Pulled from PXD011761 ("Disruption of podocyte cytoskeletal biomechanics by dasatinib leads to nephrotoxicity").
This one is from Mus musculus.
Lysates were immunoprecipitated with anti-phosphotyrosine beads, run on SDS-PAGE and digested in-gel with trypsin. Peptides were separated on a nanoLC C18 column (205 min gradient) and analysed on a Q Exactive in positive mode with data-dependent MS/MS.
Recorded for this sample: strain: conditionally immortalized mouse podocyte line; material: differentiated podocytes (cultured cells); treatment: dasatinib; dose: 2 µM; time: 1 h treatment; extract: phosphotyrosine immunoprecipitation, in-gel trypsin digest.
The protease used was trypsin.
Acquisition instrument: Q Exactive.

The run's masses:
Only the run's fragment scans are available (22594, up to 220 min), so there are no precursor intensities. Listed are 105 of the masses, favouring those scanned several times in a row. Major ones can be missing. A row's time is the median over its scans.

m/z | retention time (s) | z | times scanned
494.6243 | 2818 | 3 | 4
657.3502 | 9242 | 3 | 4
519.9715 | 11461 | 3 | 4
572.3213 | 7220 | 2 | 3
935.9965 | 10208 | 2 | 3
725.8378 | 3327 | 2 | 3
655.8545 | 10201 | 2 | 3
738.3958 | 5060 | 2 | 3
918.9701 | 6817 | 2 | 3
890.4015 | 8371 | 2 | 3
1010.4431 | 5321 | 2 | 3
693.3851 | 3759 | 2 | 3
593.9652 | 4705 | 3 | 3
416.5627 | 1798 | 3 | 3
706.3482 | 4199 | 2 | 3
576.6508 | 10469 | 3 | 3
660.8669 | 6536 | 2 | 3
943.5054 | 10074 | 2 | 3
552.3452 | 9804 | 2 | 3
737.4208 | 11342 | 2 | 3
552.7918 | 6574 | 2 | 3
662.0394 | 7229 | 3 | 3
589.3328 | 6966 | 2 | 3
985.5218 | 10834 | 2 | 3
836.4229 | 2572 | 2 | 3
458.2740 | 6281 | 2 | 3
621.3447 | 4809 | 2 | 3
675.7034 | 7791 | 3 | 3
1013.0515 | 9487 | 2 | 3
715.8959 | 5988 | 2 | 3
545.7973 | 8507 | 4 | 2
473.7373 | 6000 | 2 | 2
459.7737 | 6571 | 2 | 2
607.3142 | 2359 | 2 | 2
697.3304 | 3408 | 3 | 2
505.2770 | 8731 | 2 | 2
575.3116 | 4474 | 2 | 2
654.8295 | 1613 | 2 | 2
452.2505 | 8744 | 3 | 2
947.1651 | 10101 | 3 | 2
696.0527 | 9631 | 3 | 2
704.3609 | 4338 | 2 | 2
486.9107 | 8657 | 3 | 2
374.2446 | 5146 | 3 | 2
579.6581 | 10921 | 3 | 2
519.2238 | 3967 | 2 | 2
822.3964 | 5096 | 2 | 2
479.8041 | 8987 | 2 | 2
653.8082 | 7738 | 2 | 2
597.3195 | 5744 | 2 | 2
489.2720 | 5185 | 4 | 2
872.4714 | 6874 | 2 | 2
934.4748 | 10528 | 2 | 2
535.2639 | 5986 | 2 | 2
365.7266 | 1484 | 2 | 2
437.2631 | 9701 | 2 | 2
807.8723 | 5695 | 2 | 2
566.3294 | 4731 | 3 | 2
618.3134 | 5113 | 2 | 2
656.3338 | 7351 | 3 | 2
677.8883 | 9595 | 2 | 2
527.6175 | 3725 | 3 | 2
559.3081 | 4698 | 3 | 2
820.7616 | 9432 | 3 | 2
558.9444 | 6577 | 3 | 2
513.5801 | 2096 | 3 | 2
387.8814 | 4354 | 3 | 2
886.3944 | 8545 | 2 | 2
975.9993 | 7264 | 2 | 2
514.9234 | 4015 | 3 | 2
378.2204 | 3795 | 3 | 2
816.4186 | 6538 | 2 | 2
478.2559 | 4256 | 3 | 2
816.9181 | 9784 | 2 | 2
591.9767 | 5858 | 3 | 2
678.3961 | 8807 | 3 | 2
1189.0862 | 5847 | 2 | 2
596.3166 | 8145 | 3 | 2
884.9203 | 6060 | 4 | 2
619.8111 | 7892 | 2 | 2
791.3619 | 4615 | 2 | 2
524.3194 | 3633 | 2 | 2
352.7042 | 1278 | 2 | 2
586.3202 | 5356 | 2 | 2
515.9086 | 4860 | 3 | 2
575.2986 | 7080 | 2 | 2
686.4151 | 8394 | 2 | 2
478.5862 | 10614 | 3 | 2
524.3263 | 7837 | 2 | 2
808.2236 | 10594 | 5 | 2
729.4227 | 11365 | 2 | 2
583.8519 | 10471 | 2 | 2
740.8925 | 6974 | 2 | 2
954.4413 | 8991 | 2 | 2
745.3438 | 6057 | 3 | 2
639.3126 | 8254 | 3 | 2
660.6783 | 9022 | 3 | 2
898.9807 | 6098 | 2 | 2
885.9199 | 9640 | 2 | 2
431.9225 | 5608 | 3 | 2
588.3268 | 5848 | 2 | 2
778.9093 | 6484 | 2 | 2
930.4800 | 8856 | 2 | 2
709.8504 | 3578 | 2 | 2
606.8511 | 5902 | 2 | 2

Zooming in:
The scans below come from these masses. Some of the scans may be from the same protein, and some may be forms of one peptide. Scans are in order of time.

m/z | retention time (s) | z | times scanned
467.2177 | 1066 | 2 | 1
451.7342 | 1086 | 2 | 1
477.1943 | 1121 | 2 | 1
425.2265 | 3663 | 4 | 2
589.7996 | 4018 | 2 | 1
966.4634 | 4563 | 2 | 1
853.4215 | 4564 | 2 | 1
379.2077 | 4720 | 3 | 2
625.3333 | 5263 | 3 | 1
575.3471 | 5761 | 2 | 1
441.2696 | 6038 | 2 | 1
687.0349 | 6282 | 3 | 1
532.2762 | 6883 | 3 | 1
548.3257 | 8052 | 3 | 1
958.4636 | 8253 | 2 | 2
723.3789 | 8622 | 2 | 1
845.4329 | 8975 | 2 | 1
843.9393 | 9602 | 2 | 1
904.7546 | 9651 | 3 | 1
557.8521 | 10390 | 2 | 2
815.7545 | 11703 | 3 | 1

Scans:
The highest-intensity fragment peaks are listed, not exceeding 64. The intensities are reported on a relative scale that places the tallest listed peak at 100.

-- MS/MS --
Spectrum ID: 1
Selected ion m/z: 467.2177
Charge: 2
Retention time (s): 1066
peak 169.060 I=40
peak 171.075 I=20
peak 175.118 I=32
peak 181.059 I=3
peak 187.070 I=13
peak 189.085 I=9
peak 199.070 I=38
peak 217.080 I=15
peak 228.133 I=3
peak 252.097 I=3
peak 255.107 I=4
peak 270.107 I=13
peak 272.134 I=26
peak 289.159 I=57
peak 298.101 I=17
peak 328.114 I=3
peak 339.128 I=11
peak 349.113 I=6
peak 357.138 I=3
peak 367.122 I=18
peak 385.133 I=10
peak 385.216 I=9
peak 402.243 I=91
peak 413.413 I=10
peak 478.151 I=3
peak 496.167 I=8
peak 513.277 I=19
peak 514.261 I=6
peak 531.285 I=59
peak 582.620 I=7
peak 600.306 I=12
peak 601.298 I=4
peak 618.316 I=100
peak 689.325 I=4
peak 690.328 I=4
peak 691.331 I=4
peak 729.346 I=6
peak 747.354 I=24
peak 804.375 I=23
Assigned peaks: 175.118 y1 +R; 289.159 y2 +N; 402.243 y3 +L; 531.285 y4 +E; 618.316 y5 +S; 747.354 y6 +E; 804.375 y7 +G; 187.070 b2 +EG; 272.134 y2-NH3; 385.216 y3-NH3; 513.277 y4-H2O; 514.261 y4-NH3; 600.306 y5-H2O; 729.346 y6-H2O; 169.060 b2-H2O; 298.101 b3-H2O; 385.133 b4-H2O; 189.085 int(ES-CO); 199.070 int(ES-H2O); 217.080 int(ES); 228.133 int(LN)
Suggested sequence: EGESELNR
Match probability: 99%

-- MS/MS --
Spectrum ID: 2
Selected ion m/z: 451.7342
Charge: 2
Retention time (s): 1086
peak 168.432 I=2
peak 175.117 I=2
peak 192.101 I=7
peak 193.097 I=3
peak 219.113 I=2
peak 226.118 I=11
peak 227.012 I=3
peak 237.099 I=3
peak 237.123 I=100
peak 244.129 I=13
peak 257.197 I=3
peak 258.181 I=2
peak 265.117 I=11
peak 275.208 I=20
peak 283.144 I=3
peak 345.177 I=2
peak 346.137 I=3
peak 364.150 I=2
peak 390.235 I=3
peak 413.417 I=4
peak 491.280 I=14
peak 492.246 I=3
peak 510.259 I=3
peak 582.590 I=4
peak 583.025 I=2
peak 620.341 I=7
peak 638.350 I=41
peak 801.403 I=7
Assigned peaks: 275.208 y2 +KK; 390.235 y3 +D; 491.280 y4 +T; 638.350 y5 +F; 801.403 y6 +Y; 265.117 b2 +TY; 257.197 y2-H2O; 258.181 y2-NH3; 620.341 y5-H2O; 237.123 a2; 244.129 int(DK); 345.177 int(TDK); 346.137 int(FTD-H2O); 364.150 int(FTD); 492.246 int(FTDK)
Suggested sequence: TYFTDKK
Match probability: 99%

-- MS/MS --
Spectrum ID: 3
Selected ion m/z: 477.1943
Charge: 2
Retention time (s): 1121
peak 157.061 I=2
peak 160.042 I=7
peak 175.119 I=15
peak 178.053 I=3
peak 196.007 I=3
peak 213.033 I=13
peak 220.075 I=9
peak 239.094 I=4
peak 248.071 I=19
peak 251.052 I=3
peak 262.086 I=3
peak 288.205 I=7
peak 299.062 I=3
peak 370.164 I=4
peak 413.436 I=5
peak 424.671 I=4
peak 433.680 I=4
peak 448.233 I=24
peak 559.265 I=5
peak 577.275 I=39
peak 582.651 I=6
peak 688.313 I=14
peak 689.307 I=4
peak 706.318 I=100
Assigned peaks: 175.119 y1 +R; 288.205 y2 +L; 448.233 y3 +C(cam); 577.275 y4 +E; 706.318 y5 +E; 433.680 y6(2+) +C(cam); 248.071 b2 +SC(cam); 559.265 y4-H2O; 688.313 y5-H2O; 424.671 y6-H2O(2+); 220.075 a2
Suggested sequence: SC(cam)EEC(cam)LR
Match probability: 99%

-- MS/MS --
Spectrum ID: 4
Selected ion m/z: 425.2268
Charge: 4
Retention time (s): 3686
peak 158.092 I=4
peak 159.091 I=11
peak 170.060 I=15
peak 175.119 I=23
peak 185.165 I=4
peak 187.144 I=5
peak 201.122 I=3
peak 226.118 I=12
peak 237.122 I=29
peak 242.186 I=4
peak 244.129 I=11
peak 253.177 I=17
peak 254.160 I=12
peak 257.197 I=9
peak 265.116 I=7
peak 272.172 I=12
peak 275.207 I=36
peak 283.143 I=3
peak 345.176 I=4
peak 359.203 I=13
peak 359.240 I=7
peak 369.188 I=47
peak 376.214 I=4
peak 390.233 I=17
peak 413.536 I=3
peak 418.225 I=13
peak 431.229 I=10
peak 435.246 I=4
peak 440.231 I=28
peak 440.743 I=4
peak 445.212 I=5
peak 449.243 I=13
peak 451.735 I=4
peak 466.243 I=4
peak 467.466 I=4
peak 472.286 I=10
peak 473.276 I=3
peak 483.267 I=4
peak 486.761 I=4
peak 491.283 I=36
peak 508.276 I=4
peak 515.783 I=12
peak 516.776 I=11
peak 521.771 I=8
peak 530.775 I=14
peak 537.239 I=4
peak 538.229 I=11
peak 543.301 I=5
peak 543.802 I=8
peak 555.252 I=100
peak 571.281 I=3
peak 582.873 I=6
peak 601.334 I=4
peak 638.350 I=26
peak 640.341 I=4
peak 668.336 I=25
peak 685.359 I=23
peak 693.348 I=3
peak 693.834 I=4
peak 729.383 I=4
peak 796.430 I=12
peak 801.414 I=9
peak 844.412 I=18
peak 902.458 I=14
Relative to scan 2, the neutral mass is about 795.42 Da heavier. The peaks in common include that scan's y2, y3, y4, y5 and y6.
Assigned peaks: 275.207 y2 +KK; 390.233 y3 +D; 491.283 y4 +T; 638.350 y5 +F; 801.414 y6 +Y; 902.458 y7 +T; 451.735 y7(2+); 515.783 y8(2+) +K; 254.160 b2 +RP; 369.188 b3 +D; 555.252 b5 +AD; 668.336 b6 +L; 796.430 b7 +K; 449.243 b8(2+) +T; 530.775 b9(2+) +Y; 257.197 y2-H2O; 473.276 y4-H2O; 537.239 b5-H2O; 538.229 b5-NH3; 521.771 b9-H2O(2+); 640.341 a6; 237.122 int(TY-CO); 242.186 int(LK); 244.129 int(DK); 265.116 int(TY); 345.176 int(TDK)
Suggested sequence: RPDADLKTYFTDKK
Match probability: 99%

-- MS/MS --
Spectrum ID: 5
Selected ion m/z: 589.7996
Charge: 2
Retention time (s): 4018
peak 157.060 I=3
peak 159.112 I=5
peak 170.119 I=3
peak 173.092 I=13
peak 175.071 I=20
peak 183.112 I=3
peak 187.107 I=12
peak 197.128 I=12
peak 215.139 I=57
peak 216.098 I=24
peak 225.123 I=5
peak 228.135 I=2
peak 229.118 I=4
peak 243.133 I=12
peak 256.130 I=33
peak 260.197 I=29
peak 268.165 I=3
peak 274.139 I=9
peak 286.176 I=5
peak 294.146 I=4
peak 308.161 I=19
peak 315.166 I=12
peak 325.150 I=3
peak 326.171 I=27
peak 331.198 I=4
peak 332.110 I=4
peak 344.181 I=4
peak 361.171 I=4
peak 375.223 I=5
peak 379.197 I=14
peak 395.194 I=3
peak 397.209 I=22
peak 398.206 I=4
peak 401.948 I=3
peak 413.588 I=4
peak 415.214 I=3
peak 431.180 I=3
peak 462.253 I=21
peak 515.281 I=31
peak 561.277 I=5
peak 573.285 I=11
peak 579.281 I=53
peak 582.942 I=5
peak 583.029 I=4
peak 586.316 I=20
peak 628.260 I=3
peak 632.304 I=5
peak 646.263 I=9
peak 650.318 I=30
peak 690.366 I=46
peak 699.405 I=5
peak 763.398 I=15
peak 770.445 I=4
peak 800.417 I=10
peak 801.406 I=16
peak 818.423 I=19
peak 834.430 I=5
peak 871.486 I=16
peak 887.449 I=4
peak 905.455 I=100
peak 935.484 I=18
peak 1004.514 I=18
Assigned peaks: 260.197 y2 +LK; 375.223 y3 +D; 462.253 y4 +S; 690.366 y6 +VE; 818.423 y7 +Q; 905.455 y8 +S; 1004.514 y9 +V; 175.071 b2 +SS; 274.139 b3 +V; 361.171 b4 +S; 573.285 y5-H2O; 800.417 y7-H2O; 887.449 y8-H2O; 157.060 b2-H2O; 256.130 b3-H2O; 159.112 int(SV-CO); 187.107 int(SV); 216.098 int(SQ); 228.135 int(QV); 229.118 int(VE); 315.166 int(VSQ); 332.110 int(ESD)
Suggested sequence: SSVSQVESDLK
Match probability: 99%
Probably co-isolated: EITALAPSTM(ox)K (2+, m/z 589.31): 243.133 b2; 294.146 y2; 344.181 b3; 395.194 y3; 579.281 y5; 650.318 y6; 763.398 y7; 935.484 y9

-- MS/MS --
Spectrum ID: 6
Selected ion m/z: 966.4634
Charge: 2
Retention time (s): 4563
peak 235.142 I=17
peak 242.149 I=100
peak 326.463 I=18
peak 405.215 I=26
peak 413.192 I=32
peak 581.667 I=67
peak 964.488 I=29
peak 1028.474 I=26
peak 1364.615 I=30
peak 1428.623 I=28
Assigned peaks: 1028.474 y9; 1428.623 y13; 242.149 b2 +LQ; 405.215 b3 +Y; 964.488 y9-CH4SO
Suggested sequence: LQYVEDGVYSM(ox)QVASAR
Match probability: 90%

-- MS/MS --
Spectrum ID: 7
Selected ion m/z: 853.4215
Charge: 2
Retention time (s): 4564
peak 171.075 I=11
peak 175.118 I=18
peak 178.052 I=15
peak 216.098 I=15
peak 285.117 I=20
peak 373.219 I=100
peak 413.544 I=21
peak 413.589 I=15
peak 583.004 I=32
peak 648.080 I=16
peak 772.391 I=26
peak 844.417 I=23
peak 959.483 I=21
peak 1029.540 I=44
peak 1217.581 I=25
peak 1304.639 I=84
Assigned peaks: 175.118 y1 +R; 373.219 y3 +PT; 772.391 y7; 1029.540 y10 +ASV; 1304.639 y13 +SST; 216.098 b2 +QS; 285.117 b3-H2O; 844.417 parent-H2O(2+)
Suggested sequence: QSSVSSTASVNLGDPTR
Match probability: 90%

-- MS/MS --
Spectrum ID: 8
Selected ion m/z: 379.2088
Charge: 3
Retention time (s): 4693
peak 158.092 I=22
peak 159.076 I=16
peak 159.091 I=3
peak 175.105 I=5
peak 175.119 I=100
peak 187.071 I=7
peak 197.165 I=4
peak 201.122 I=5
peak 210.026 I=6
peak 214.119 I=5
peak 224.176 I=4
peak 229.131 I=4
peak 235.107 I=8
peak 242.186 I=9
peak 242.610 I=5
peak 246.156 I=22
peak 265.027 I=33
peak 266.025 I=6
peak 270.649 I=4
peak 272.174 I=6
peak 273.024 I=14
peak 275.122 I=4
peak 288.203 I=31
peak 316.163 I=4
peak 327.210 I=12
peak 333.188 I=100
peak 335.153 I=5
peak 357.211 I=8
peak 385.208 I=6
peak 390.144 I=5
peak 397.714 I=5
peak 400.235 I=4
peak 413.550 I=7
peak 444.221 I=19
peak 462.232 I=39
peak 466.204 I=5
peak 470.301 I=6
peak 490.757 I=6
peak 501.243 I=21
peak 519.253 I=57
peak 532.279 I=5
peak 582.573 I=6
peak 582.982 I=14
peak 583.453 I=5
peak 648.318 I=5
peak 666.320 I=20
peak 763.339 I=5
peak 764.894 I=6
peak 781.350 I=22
Assigned peaks: 175.119 y1 +R; 246.156 y2 +A; 333.188 y3 +S; 462.232 y4 +E; 519.253 y5 +G; 666.320 y6 +F; 781.350 y7 +D; 242.186 b2 +LK; 470.301 b4 +ID; 158.092 y1-NH3; 229.131 y2-NH3; 316.163 y3-NH3; 444.221 y4-H2O; 501.243 y5-H2O; 763.339 y7-H2O; 224.176 b2-H2O; 159.076 int(SA); 187.071 int(GE); 357.211 int(KID)
Suggested sequence: LKIDFGESAR
Match probability: 99%

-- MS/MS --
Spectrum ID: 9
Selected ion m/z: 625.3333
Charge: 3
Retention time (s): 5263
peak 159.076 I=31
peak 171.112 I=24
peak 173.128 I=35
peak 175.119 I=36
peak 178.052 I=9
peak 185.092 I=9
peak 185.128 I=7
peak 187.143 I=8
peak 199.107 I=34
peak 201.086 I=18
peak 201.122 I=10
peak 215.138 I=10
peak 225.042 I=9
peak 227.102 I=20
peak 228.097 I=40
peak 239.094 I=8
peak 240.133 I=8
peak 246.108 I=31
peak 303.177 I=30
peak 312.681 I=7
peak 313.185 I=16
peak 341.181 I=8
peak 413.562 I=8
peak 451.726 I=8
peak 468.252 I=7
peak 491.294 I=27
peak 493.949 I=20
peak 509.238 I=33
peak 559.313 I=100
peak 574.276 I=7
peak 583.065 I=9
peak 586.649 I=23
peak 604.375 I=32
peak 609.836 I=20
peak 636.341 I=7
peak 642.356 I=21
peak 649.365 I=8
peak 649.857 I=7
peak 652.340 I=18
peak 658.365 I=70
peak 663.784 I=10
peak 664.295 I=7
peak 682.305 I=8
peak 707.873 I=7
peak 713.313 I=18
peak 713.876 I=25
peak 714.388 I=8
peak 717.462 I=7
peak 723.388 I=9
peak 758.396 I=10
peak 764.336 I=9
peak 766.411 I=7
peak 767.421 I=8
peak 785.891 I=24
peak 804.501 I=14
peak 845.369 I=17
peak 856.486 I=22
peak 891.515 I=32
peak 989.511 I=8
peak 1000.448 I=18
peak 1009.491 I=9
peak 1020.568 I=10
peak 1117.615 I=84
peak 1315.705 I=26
Assigned peaks: 491.294 y4; 604.375 y5 +L; 717.462 y6 +I; 804.501 y7 +S; 891.515 y8 +S; 1020.568 y9 +E; 1117.615 y10 +P; 559.313 y10(2+); 609.836 y11(2+) +T; 1315.705 y12 +P; 658.365 y12(2+); 758.396 y14(2+) +AE; 159.076 b2 +TG; 246.108 b3 +S; 649.365 y12-H2O(2+); 649.857 y12-NH3(2+); 713.876 y13-H2O(2+); 228.097 b3-H2O; 341.181 b4-H2O; 171.112 int(PT-CO); 173.128 int(SI-CO); 185.128 int(IA); 199.107 int(PT); 201.086 int(AE); 201.122 int(SI); 227.102 int(EP)
Suggested sequence: TGSIAEPTPESSILSTRK
Match probability: 99%

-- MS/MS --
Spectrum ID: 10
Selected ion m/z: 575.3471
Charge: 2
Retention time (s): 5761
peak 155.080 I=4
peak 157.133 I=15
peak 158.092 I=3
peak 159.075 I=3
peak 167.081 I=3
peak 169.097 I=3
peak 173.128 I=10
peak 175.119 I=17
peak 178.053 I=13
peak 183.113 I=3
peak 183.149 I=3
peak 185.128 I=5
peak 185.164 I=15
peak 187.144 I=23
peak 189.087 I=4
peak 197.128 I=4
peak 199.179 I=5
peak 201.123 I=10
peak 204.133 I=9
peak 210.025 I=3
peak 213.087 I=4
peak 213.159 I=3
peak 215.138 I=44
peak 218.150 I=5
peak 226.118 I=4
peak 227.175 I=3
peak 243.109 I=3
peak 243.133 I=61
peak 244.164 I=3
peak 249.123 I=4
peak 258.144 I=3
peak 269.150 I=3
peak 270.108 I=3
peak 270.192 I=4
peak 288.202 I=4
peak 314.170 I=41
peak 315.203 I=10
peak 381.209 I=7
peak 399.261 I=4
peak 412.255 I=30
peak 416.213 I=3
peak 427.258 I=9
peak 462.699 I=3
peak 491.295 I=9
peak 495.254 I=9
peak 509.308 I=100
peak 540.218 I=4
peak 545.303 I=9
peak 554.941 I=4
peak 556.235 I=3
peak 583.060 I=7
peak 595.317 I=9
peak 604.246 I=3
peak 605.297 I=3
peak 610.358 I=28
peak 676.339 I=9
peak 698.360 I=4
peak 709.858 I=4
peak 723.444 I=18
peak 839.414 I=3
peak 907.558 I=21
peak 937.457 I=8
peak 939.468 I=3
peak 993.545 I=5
Assigned peaks: 218.150 y2 +AK; 315.203 y3 +P; 412.255 y4 +P; 509.308 y5 +P; 610.358 y6 +T; 723.444 y7 +I; 907.558 y9 +AI; 243.133 b2 +LE; 314.170 b3 +A; 427.258 b4 +I; 201.123 y2-NH3; 215.138 a2; 399.261 a4; 157.133 int(AI-CO); 169.097 int(PA); 185.128 int(AI); 199.179 int(II-CO); 227.175 int(II)
Suggested sequence: LEAIITPPPAK
Match probability: 99%

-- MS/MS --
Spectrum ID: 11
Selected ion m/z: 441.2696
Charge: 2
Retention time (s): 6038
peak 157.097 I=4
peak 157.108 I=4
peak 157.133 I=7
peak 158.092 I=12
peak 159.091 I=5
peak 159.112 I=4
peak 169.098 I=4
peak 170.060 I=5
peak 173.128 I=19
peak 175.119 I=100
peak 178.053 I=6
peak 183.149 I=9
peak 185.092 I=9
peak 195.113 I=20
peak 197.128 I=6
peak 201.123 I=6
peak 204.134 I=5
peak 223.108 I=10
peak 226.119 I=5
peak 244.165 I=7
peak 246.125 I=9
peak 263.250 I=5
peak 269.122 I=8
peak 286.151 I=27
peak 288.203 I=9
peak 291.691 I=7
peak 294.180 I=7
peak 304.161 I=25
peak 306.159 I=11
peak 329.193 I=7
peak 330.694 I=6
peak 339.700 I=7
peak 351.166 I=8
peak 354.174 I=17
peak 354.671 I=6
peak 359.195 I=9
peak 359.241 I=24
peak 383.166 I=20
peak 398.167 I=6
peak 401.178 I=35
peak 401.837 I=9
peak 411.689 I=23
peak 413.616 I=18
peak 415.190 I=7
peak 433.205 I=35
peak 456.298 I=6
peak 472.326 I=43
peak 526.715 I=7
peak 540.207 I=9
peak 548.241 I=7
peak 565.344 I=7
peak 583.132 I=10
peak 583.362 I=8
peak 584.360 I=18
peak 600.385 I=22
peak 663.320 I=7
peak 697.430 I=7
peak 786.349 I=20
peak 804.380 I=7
Assigned peaks: 175.119 y1 +R; 288.203 y2 +L; 359.241 y3 +A; 456.298 y4 +P; 329.193 b3 +RTA; 157.108 y1-H2O; 158.092 y1-NH3
Suggested sequence: RTAPPALR
Match probability: 98%

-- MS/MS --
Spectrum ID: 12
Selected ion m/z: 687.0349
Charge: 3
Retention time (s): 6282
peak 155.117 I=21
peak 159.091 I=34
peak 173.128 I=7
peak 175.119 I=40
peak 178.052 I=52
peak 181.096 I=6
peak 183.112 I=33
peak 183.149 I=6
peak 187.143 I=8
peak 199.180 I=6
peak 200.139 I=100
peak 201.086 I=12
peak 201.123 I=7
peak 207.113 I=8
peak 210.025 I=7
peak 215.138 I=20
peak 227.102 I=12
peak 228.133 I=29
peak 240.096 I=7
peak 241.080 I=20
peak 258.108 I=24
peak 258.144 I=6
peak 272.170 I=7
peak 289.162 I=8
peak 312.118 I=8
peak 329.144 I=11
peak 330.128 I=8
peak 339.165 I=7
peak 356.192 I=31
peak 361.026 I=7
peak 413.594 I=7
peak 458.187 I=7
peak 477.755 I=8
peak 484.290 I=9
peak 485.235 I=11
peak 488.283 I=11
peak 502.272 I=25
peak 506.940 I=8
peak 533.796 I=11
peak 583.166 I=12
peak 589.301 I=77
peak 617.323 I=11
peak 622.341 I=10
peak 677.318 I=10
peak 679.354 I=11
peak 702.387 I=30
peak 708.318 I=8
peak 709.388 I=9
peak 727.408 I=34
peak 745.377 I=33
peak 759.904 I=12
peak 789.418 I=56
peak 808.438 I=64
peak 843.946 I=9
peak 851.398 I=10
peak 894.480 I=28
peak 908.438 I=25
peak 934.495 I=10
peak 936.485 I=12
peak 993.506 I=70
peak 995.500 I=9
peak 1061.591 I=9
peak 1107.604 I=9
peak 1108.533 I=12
Assigned peaks: 175.119 y1 +R; 289.162 y3 +GG; 502.272 y6 +GGV; 589.301 y7 +S; 702.387 y8 +I; 789.418 y9 +S; 936.485 y10 +F; 993.506 y11 +G; 484.290 b4; 727.408 b6 +KD; 533.796 b9(2+) +PEL; 679.354 b12(2+) +GFS; 709.388 b6-H2O; 258.144 int(ISG)
Suggested sequence: VRVEKDPELGFSISGGVGGR
Match probability: 99%

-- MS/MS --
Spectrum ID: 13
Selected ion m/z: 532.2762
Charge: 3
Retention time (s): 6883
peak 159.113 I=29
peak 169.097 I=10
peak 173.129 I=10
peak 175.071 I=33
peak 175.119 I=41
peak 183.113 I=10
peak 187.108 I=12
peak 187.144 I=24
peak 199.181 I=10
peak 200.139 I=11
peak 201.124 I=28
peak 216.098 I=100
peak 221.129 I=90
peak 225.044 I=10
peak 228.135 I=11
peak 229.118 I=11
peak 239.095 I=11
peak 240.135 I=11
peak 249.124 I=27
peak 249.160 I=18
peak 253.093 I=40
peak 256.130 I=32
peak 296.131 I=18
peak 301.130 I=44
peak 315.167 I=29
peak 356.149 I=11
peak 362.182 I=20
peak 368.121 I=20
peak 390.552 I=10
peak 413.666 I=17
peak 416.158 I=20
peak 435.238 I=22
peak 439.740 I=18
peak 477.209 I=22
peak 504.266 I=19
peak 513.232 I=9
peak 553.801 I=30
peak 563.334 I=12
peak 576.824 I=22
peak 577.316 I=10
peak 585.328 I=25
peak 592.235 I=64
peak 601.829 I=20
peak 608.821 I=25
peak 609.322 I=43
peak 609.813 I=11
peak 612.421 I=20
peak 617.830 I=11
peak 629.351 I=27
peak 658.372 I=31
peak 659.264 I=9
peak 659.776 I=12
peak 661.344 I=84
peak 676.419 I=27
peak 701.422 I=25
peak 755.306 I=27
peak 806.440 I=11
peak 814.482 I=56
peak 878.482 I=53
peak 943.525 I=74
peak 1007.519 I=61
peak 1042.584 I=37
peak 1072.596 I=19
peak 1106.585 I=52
Against scan 5, this peptide measures about 416.22 Da heavier. The peaks in common include that scan's b2. Moved by the same mass: scan 5's y2 to 676.419 (y5 here), y4 to 878.482 (y7 here), y6 to 1106.585 (y9 here).
Assigned peaks: 175.119 y1 +R; 435.238 y3 +M(ox)L; 563.334 y4 +K; 676.419 y5 +L; 878.482 y7 +SD; 439.740 y7(2+); 1007.519 y8 +E; 504.266 y8(2+); 1106.585 y9 +V; 553.801 y9(2+); 617.830 y10(2+) +Q; 661.344 y11(2+) +S; 175.071 b2 +SS; 612.421 y5-CH4SO; 814.482 y7-CH4SO; 943.525 y8-CH4SO; 1042.584 y9-CH4SO; 608.821 y10-H2O(2+); 609.322 y10-NH3(2+); 256.130 b3-H2O; 315.167 int(VSQ)
Suggested sequence: SSVSQVESDLKM(ox)LR
Match probability: 99%

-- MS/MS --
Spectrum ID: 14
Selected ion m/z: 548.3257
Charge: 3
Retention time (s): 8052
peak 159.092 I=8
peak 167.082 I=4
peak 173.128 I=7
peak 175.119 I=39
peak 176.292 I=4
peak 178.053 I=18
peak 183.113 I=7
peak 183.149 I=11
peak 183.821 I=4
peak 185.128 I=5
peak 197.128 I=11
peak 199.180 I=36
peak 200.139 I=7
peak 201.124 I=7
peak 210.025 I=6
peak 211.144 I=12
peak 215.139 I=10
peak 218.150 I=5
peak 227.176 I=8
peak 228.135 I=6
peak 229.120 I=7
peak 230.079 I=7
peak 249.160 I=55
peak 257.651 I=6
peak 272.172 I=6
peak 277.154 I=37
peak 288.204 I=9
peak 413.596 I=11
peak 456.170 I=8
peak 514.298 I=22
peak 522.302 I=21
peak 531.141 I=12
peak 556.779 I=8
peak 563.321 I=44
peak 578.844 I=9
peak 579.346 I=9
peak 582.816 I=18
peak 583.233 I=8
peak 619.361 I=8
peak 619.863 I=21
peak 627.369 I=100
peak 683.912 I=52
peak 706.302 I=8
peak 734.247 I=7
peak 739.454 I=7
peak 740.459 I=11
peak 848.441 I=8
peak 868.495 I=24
Assigned peaks: 522.302 y9(2+); 578.844 y10(2+) +L; 627.369 y11(2+) +P; 683.912 y12(2+) +L; 740.459 y13(2+) +L; 277.154 b2 +YL; 249.160 a2; 228.135 int(LGG); 579.346 y10(2+) M+1
Suggested sequence: YLLPLILGGREDRK
Match probability: 90%

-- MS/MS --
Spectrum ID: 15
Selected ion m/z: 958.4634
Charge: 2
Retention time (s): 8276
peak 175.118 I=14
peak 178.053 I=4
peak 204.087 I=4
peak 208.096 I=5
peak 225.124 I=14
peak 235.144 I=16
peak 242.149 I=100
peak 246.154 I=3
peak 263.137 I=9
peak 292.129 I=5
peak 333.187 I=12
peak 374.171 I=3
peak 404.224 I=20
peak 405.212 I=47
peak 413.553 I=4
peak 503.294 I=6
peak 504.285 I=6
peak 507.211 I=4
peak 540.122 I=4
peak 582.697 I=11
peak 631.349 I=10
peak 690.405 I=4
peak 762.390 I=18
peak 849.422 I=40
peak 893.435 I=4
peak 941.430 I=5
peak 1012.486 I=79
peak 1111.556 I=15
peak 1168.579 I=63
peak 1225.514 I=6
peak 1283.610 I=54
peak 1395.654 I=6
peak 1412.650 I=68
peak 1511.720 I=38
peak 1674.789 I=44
Compared with scan 6, this peptide measures about 16.00 Da lighter. Shared peaks include that scan's b2 and b3. Shifted by that mass: scan 6's y9 to 1012.486, y13 to 1412.650.
Assigned peaks: 175.118 y1 +R; 246.154 y2 +A; 333.187 y3 +S; 404.224 y4 +A; 503.294 y5 +V; 631.349 y6 +Q; 762.390 y7 +M; 849.422 y8 +S; 1012.486 y9 +Y; 1111.556 y10 +V; 1168.579 y11 +G; 1283.610 y12 +D; 1412.650 y13 +E; 1511.720 y14 +V; 1674.789 y15 +Y; 242.149 b2 +LQ; 405.212 b3 +Y; 504.285 b4 +V; 225.124 b2-NH3; 235.144 int(YV-CO); 263.137 int(YV); 292.129 int(QY); 507.211 int(YVED)
Suggested sequence: LQYVEDGVYSMQVASAR
Match probability: 99%

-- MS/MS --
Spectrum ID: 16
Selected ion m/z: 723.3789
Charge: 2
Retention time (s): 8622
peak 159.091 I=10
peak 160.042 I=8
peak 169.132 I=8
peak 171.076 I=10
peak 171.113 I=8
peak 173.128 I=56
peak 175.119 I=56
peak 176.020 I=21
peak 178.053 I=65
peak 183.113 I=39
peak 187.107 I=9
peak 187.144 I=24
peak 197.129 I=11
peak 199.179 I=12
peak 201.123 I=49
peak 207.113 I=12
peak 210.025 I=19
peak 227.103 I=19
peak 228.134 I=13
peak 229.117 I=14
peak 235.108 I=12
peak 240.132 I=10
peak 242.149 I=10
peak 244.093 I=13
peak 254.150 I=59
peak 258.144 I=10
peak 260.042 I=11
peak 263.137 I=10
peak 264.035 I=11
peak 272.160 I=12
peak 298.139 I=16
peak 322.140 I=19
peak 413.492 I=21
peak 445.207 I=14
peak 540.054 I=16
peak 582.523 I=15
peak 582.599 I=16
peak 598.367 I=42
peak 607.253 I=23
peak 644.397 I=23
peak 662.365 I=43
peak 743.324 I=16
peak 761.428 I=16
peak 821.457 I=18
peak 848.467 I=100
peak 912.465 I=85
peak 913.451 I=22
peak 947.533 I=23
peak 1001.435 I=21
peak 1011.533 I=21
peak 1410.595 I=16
Assigned peaks: 175.119 y1 +R; 662.365 y6; 912.465 y8 +SY; 201.123 b2 +LS; 272.160 b3 +A; 598.367 y6-CH4SO; 761.428 y7-CH4SO; 848.467 y8-CH4SO; 947.533 y9-CH4SO; 183.113 b2-H2O; 254.150 b3-H2O; 173.128 a2; 228.134 int(GGL); 322.140 int(SAY)
Suggested sequence: LSAYVSYGGLLM(ox)R
Match probability: 99%

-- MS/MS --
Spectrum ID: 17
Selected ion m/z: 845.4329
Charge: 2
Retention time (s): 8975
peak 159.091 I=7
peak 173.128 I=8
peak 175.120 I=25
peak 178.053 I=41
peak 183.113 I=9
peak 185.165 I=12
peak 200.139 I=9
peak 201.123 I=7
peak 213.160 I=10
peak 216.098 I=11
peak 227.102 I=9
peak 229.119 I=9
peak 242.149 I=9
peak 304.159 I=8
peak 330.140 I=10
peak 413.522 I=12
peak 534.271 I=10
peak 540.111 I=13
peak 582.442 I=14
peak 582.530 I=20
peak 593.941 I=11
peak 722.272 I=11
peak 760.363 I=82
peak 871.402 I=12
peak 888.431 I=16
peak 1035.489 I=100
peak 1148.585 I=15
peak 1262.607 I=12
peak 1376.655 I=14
Assigned peaks: 175.120 y1 +R; 304.159 y2 +E; 534.271 y4 +VM; 760.363 y6 +PE; 888.431 y7 +Q; 1035.489 y8 +F; 1148.585 y9 +I; 1262.607 y10 +N; 1376.655 y11 +N; 213.160 b2 +LV; 871.402 y7-NH3; 185.165 a2; 173.128 int(VT-CO); 183.113 int(VT-H2O); 201.123 int(VT); 216.098 int(TN); 227.102 int(PE); 229.119 int(EV); 330.140 int(TNN)
Suggested sequence: LVTNNIFQPEVMER
Match probability: 99%

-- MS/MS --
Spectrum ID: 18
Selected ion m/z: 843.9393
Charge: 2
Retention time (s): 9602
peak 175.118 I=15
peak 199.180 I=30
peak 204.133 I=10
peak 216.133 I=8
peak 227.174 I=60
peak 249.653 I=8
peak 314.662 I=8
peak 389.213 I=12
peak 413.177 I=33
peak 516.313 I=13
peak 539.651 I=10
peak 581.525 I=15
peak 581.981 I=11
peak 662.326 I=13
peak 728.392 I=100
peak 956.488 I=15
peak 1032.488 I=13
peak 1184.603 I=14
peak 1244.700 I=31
Assigned peaks: 175.118 y1 +R; 516.313 y4 +LEV; 728.392 y6 +PD; 227.174 b2 +LL; 199.180 a2
Suggested sequence: LLFENNDIPDLEVR
Match probability: 90%

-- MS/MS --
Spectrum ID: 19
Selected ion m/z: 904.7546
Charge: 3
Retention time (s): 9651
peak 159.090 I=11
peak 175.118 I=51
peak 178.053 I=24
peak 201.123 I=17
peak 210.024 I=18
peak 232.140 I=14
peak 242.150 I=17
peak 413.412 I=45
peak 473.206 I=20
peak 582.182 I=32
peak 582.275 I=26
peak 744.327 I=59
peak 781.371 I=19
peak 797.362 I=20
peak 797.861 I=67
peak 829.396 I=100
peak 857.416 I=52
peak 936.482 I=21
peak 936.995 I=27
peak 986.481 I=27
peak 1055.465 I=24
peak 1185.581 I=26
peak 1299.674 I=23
Assigned peaks: 175.118 y1 +R; 232.140 y2 +G; 744.327 y6; 857.416 y7 +I; 1185.581 y10 +SIQ; 829.396 y14(2+); 242.150 b2 +IQ; 1055.465 b10; 201.123 int(SI); 473.206 int(PPYD)
Suggested sequence: IQEADNDPTAPPYDSIQIYGYEGR
Match probability: 90%

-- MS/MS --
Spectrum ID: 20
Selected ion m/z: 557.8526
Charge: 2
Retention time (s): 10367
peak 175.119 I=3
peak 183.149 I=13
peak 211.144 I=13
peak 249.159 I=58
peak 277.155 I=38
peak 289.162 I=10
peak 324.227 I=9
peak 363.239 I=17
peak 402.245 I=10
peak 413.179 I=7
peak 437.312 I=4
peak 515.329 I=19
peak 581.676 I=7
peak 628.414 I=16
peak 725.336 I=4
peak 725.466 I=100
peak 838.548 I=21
Assigned peaks: 175.119 y1 +R; 289.162 y3 +GG; 402.245 y4 +L; 515.329 y5 +I; 628.414 y6 +L; 725.466 y7 +P; 363.239 y7(2+); 838.548 y8 +L; 277.155 b2 +YL; 249.159 a2; 183.149 int(LP-CO); 211.144 int(LP); 324.227 int(LLP); 437.312 int(LLPL)
Suggested sequence: YLLPLILGGR
Match probability: 99%

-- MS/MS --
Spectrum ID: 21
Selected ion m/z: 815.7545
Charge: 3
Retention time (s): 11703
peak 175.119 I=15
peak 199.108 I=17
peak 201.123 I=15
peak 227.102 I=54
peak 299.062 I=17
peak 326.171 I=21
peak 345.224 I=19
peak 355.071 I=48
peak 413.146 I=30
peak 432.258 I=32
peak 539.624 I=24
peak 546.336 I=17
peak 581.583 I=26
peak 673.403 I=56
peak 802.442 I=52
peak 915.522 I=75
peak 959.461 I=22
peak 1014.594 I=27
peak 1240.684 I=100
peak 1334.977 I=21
Assigned peaks: 175.119 y1 +R; 345.224 y3 +GL; 432.258 y4 +S; 673.403 y6 +QL; 802.442 y7 +E; 915.522 y8 +L; 1014.594 y9 +V; 1240.684 y11 +PE; 201.123 a2; 199.108 int(PE-CO); 227.102 int(PE); 326.171 int(EVP)
Suggested sequence: LDLGSNEFTEVPEVLEQLSGLR
Match probability: 90%

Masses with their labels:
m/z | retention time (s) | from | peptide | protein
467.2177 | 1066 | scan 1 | EGESELNR | Ckap4
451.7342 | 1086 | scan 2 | TYFTDKK | Canx
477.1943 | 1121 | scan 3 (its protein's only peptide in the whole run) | SC(cam)EEC(cam)LR | Pttg1ip (rests on one peptide)
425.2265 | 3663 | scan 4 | RPDADLKTYFTDKK | Canx
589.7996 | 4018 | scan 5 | SSVSQVESDLK | Ckap4
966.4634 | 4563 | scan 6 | LQYVEDGVYSM(ox)QVASAR | Ckap4
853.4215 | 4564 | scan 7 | QSSVSSTASVNLGDPTR | Erbin
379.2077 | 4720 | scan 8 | LKIDFGESAR | Gnai3
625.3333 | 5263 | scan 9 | TGSIAEPTPESSILSTRK | Clmn
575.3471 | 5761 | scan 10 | LEAIITPPPAK | Macroh2a1
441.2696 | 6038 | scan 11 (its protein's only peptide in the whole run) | RTAPPALR | Slc2a8 (rests on one peptide)
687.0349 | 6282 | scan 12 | VRVEKDPELGFSISGGVGGR | Erbin
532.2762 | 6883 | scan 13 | SSVSQVESDLKM(ox)LR | Ckap4
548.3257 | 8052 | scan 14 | YLLPLILGGREDRK | Pex14
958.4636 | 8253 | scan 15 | LQYVEDGVYSMQVASAR | Ckap4
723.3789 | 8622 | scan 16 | LSAYVSYGGLLM(ox)R | Polr2h
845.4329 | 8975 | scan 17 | LVTNNIFQPEVMER | Erbin
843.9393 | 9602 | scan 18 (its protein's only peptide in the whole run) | LLFENNDIPDLEVR | Ifit1 (rests on one peptide)
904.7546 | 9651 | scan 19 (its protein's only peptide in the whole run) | IQEADNDPTAPPYDSIQIYGYEGR | Cdh11 (rests on one peptide)
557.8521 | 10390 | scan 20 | YLLPLILGGR | Pex14
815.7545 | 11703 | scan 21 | LDLGSNEFTEVPEVLEQLSGLR | Erbin

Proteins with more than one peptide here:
- Scans 1, 5, 6, 13 and 15: 4 peptides of Cytoskeleton-associated protein 4 (Ckap4, Q8BMK4). These scans cover residues 171-178, 393-409 and 514-527 of its 575 residues.
- Scans 2 and 4: 2 peptides of Calnexin (Canx, P35564). These scans cover residues 222-235 of its 591 residues.
- Scans 7, 12, 17 and 21: 4 peptides of Erbin (Erbin, Q80TH2). These scans cover residues 189-210, 767-780, 1075-1091 and 1314-1333 of its 1402 residues.
- Scans 14 and 20: 2 peptides of Peroxisomal membrane protein PEX14 (Pex14, Q9R0A0). These scans cover residues 130-143 of its 376 residues.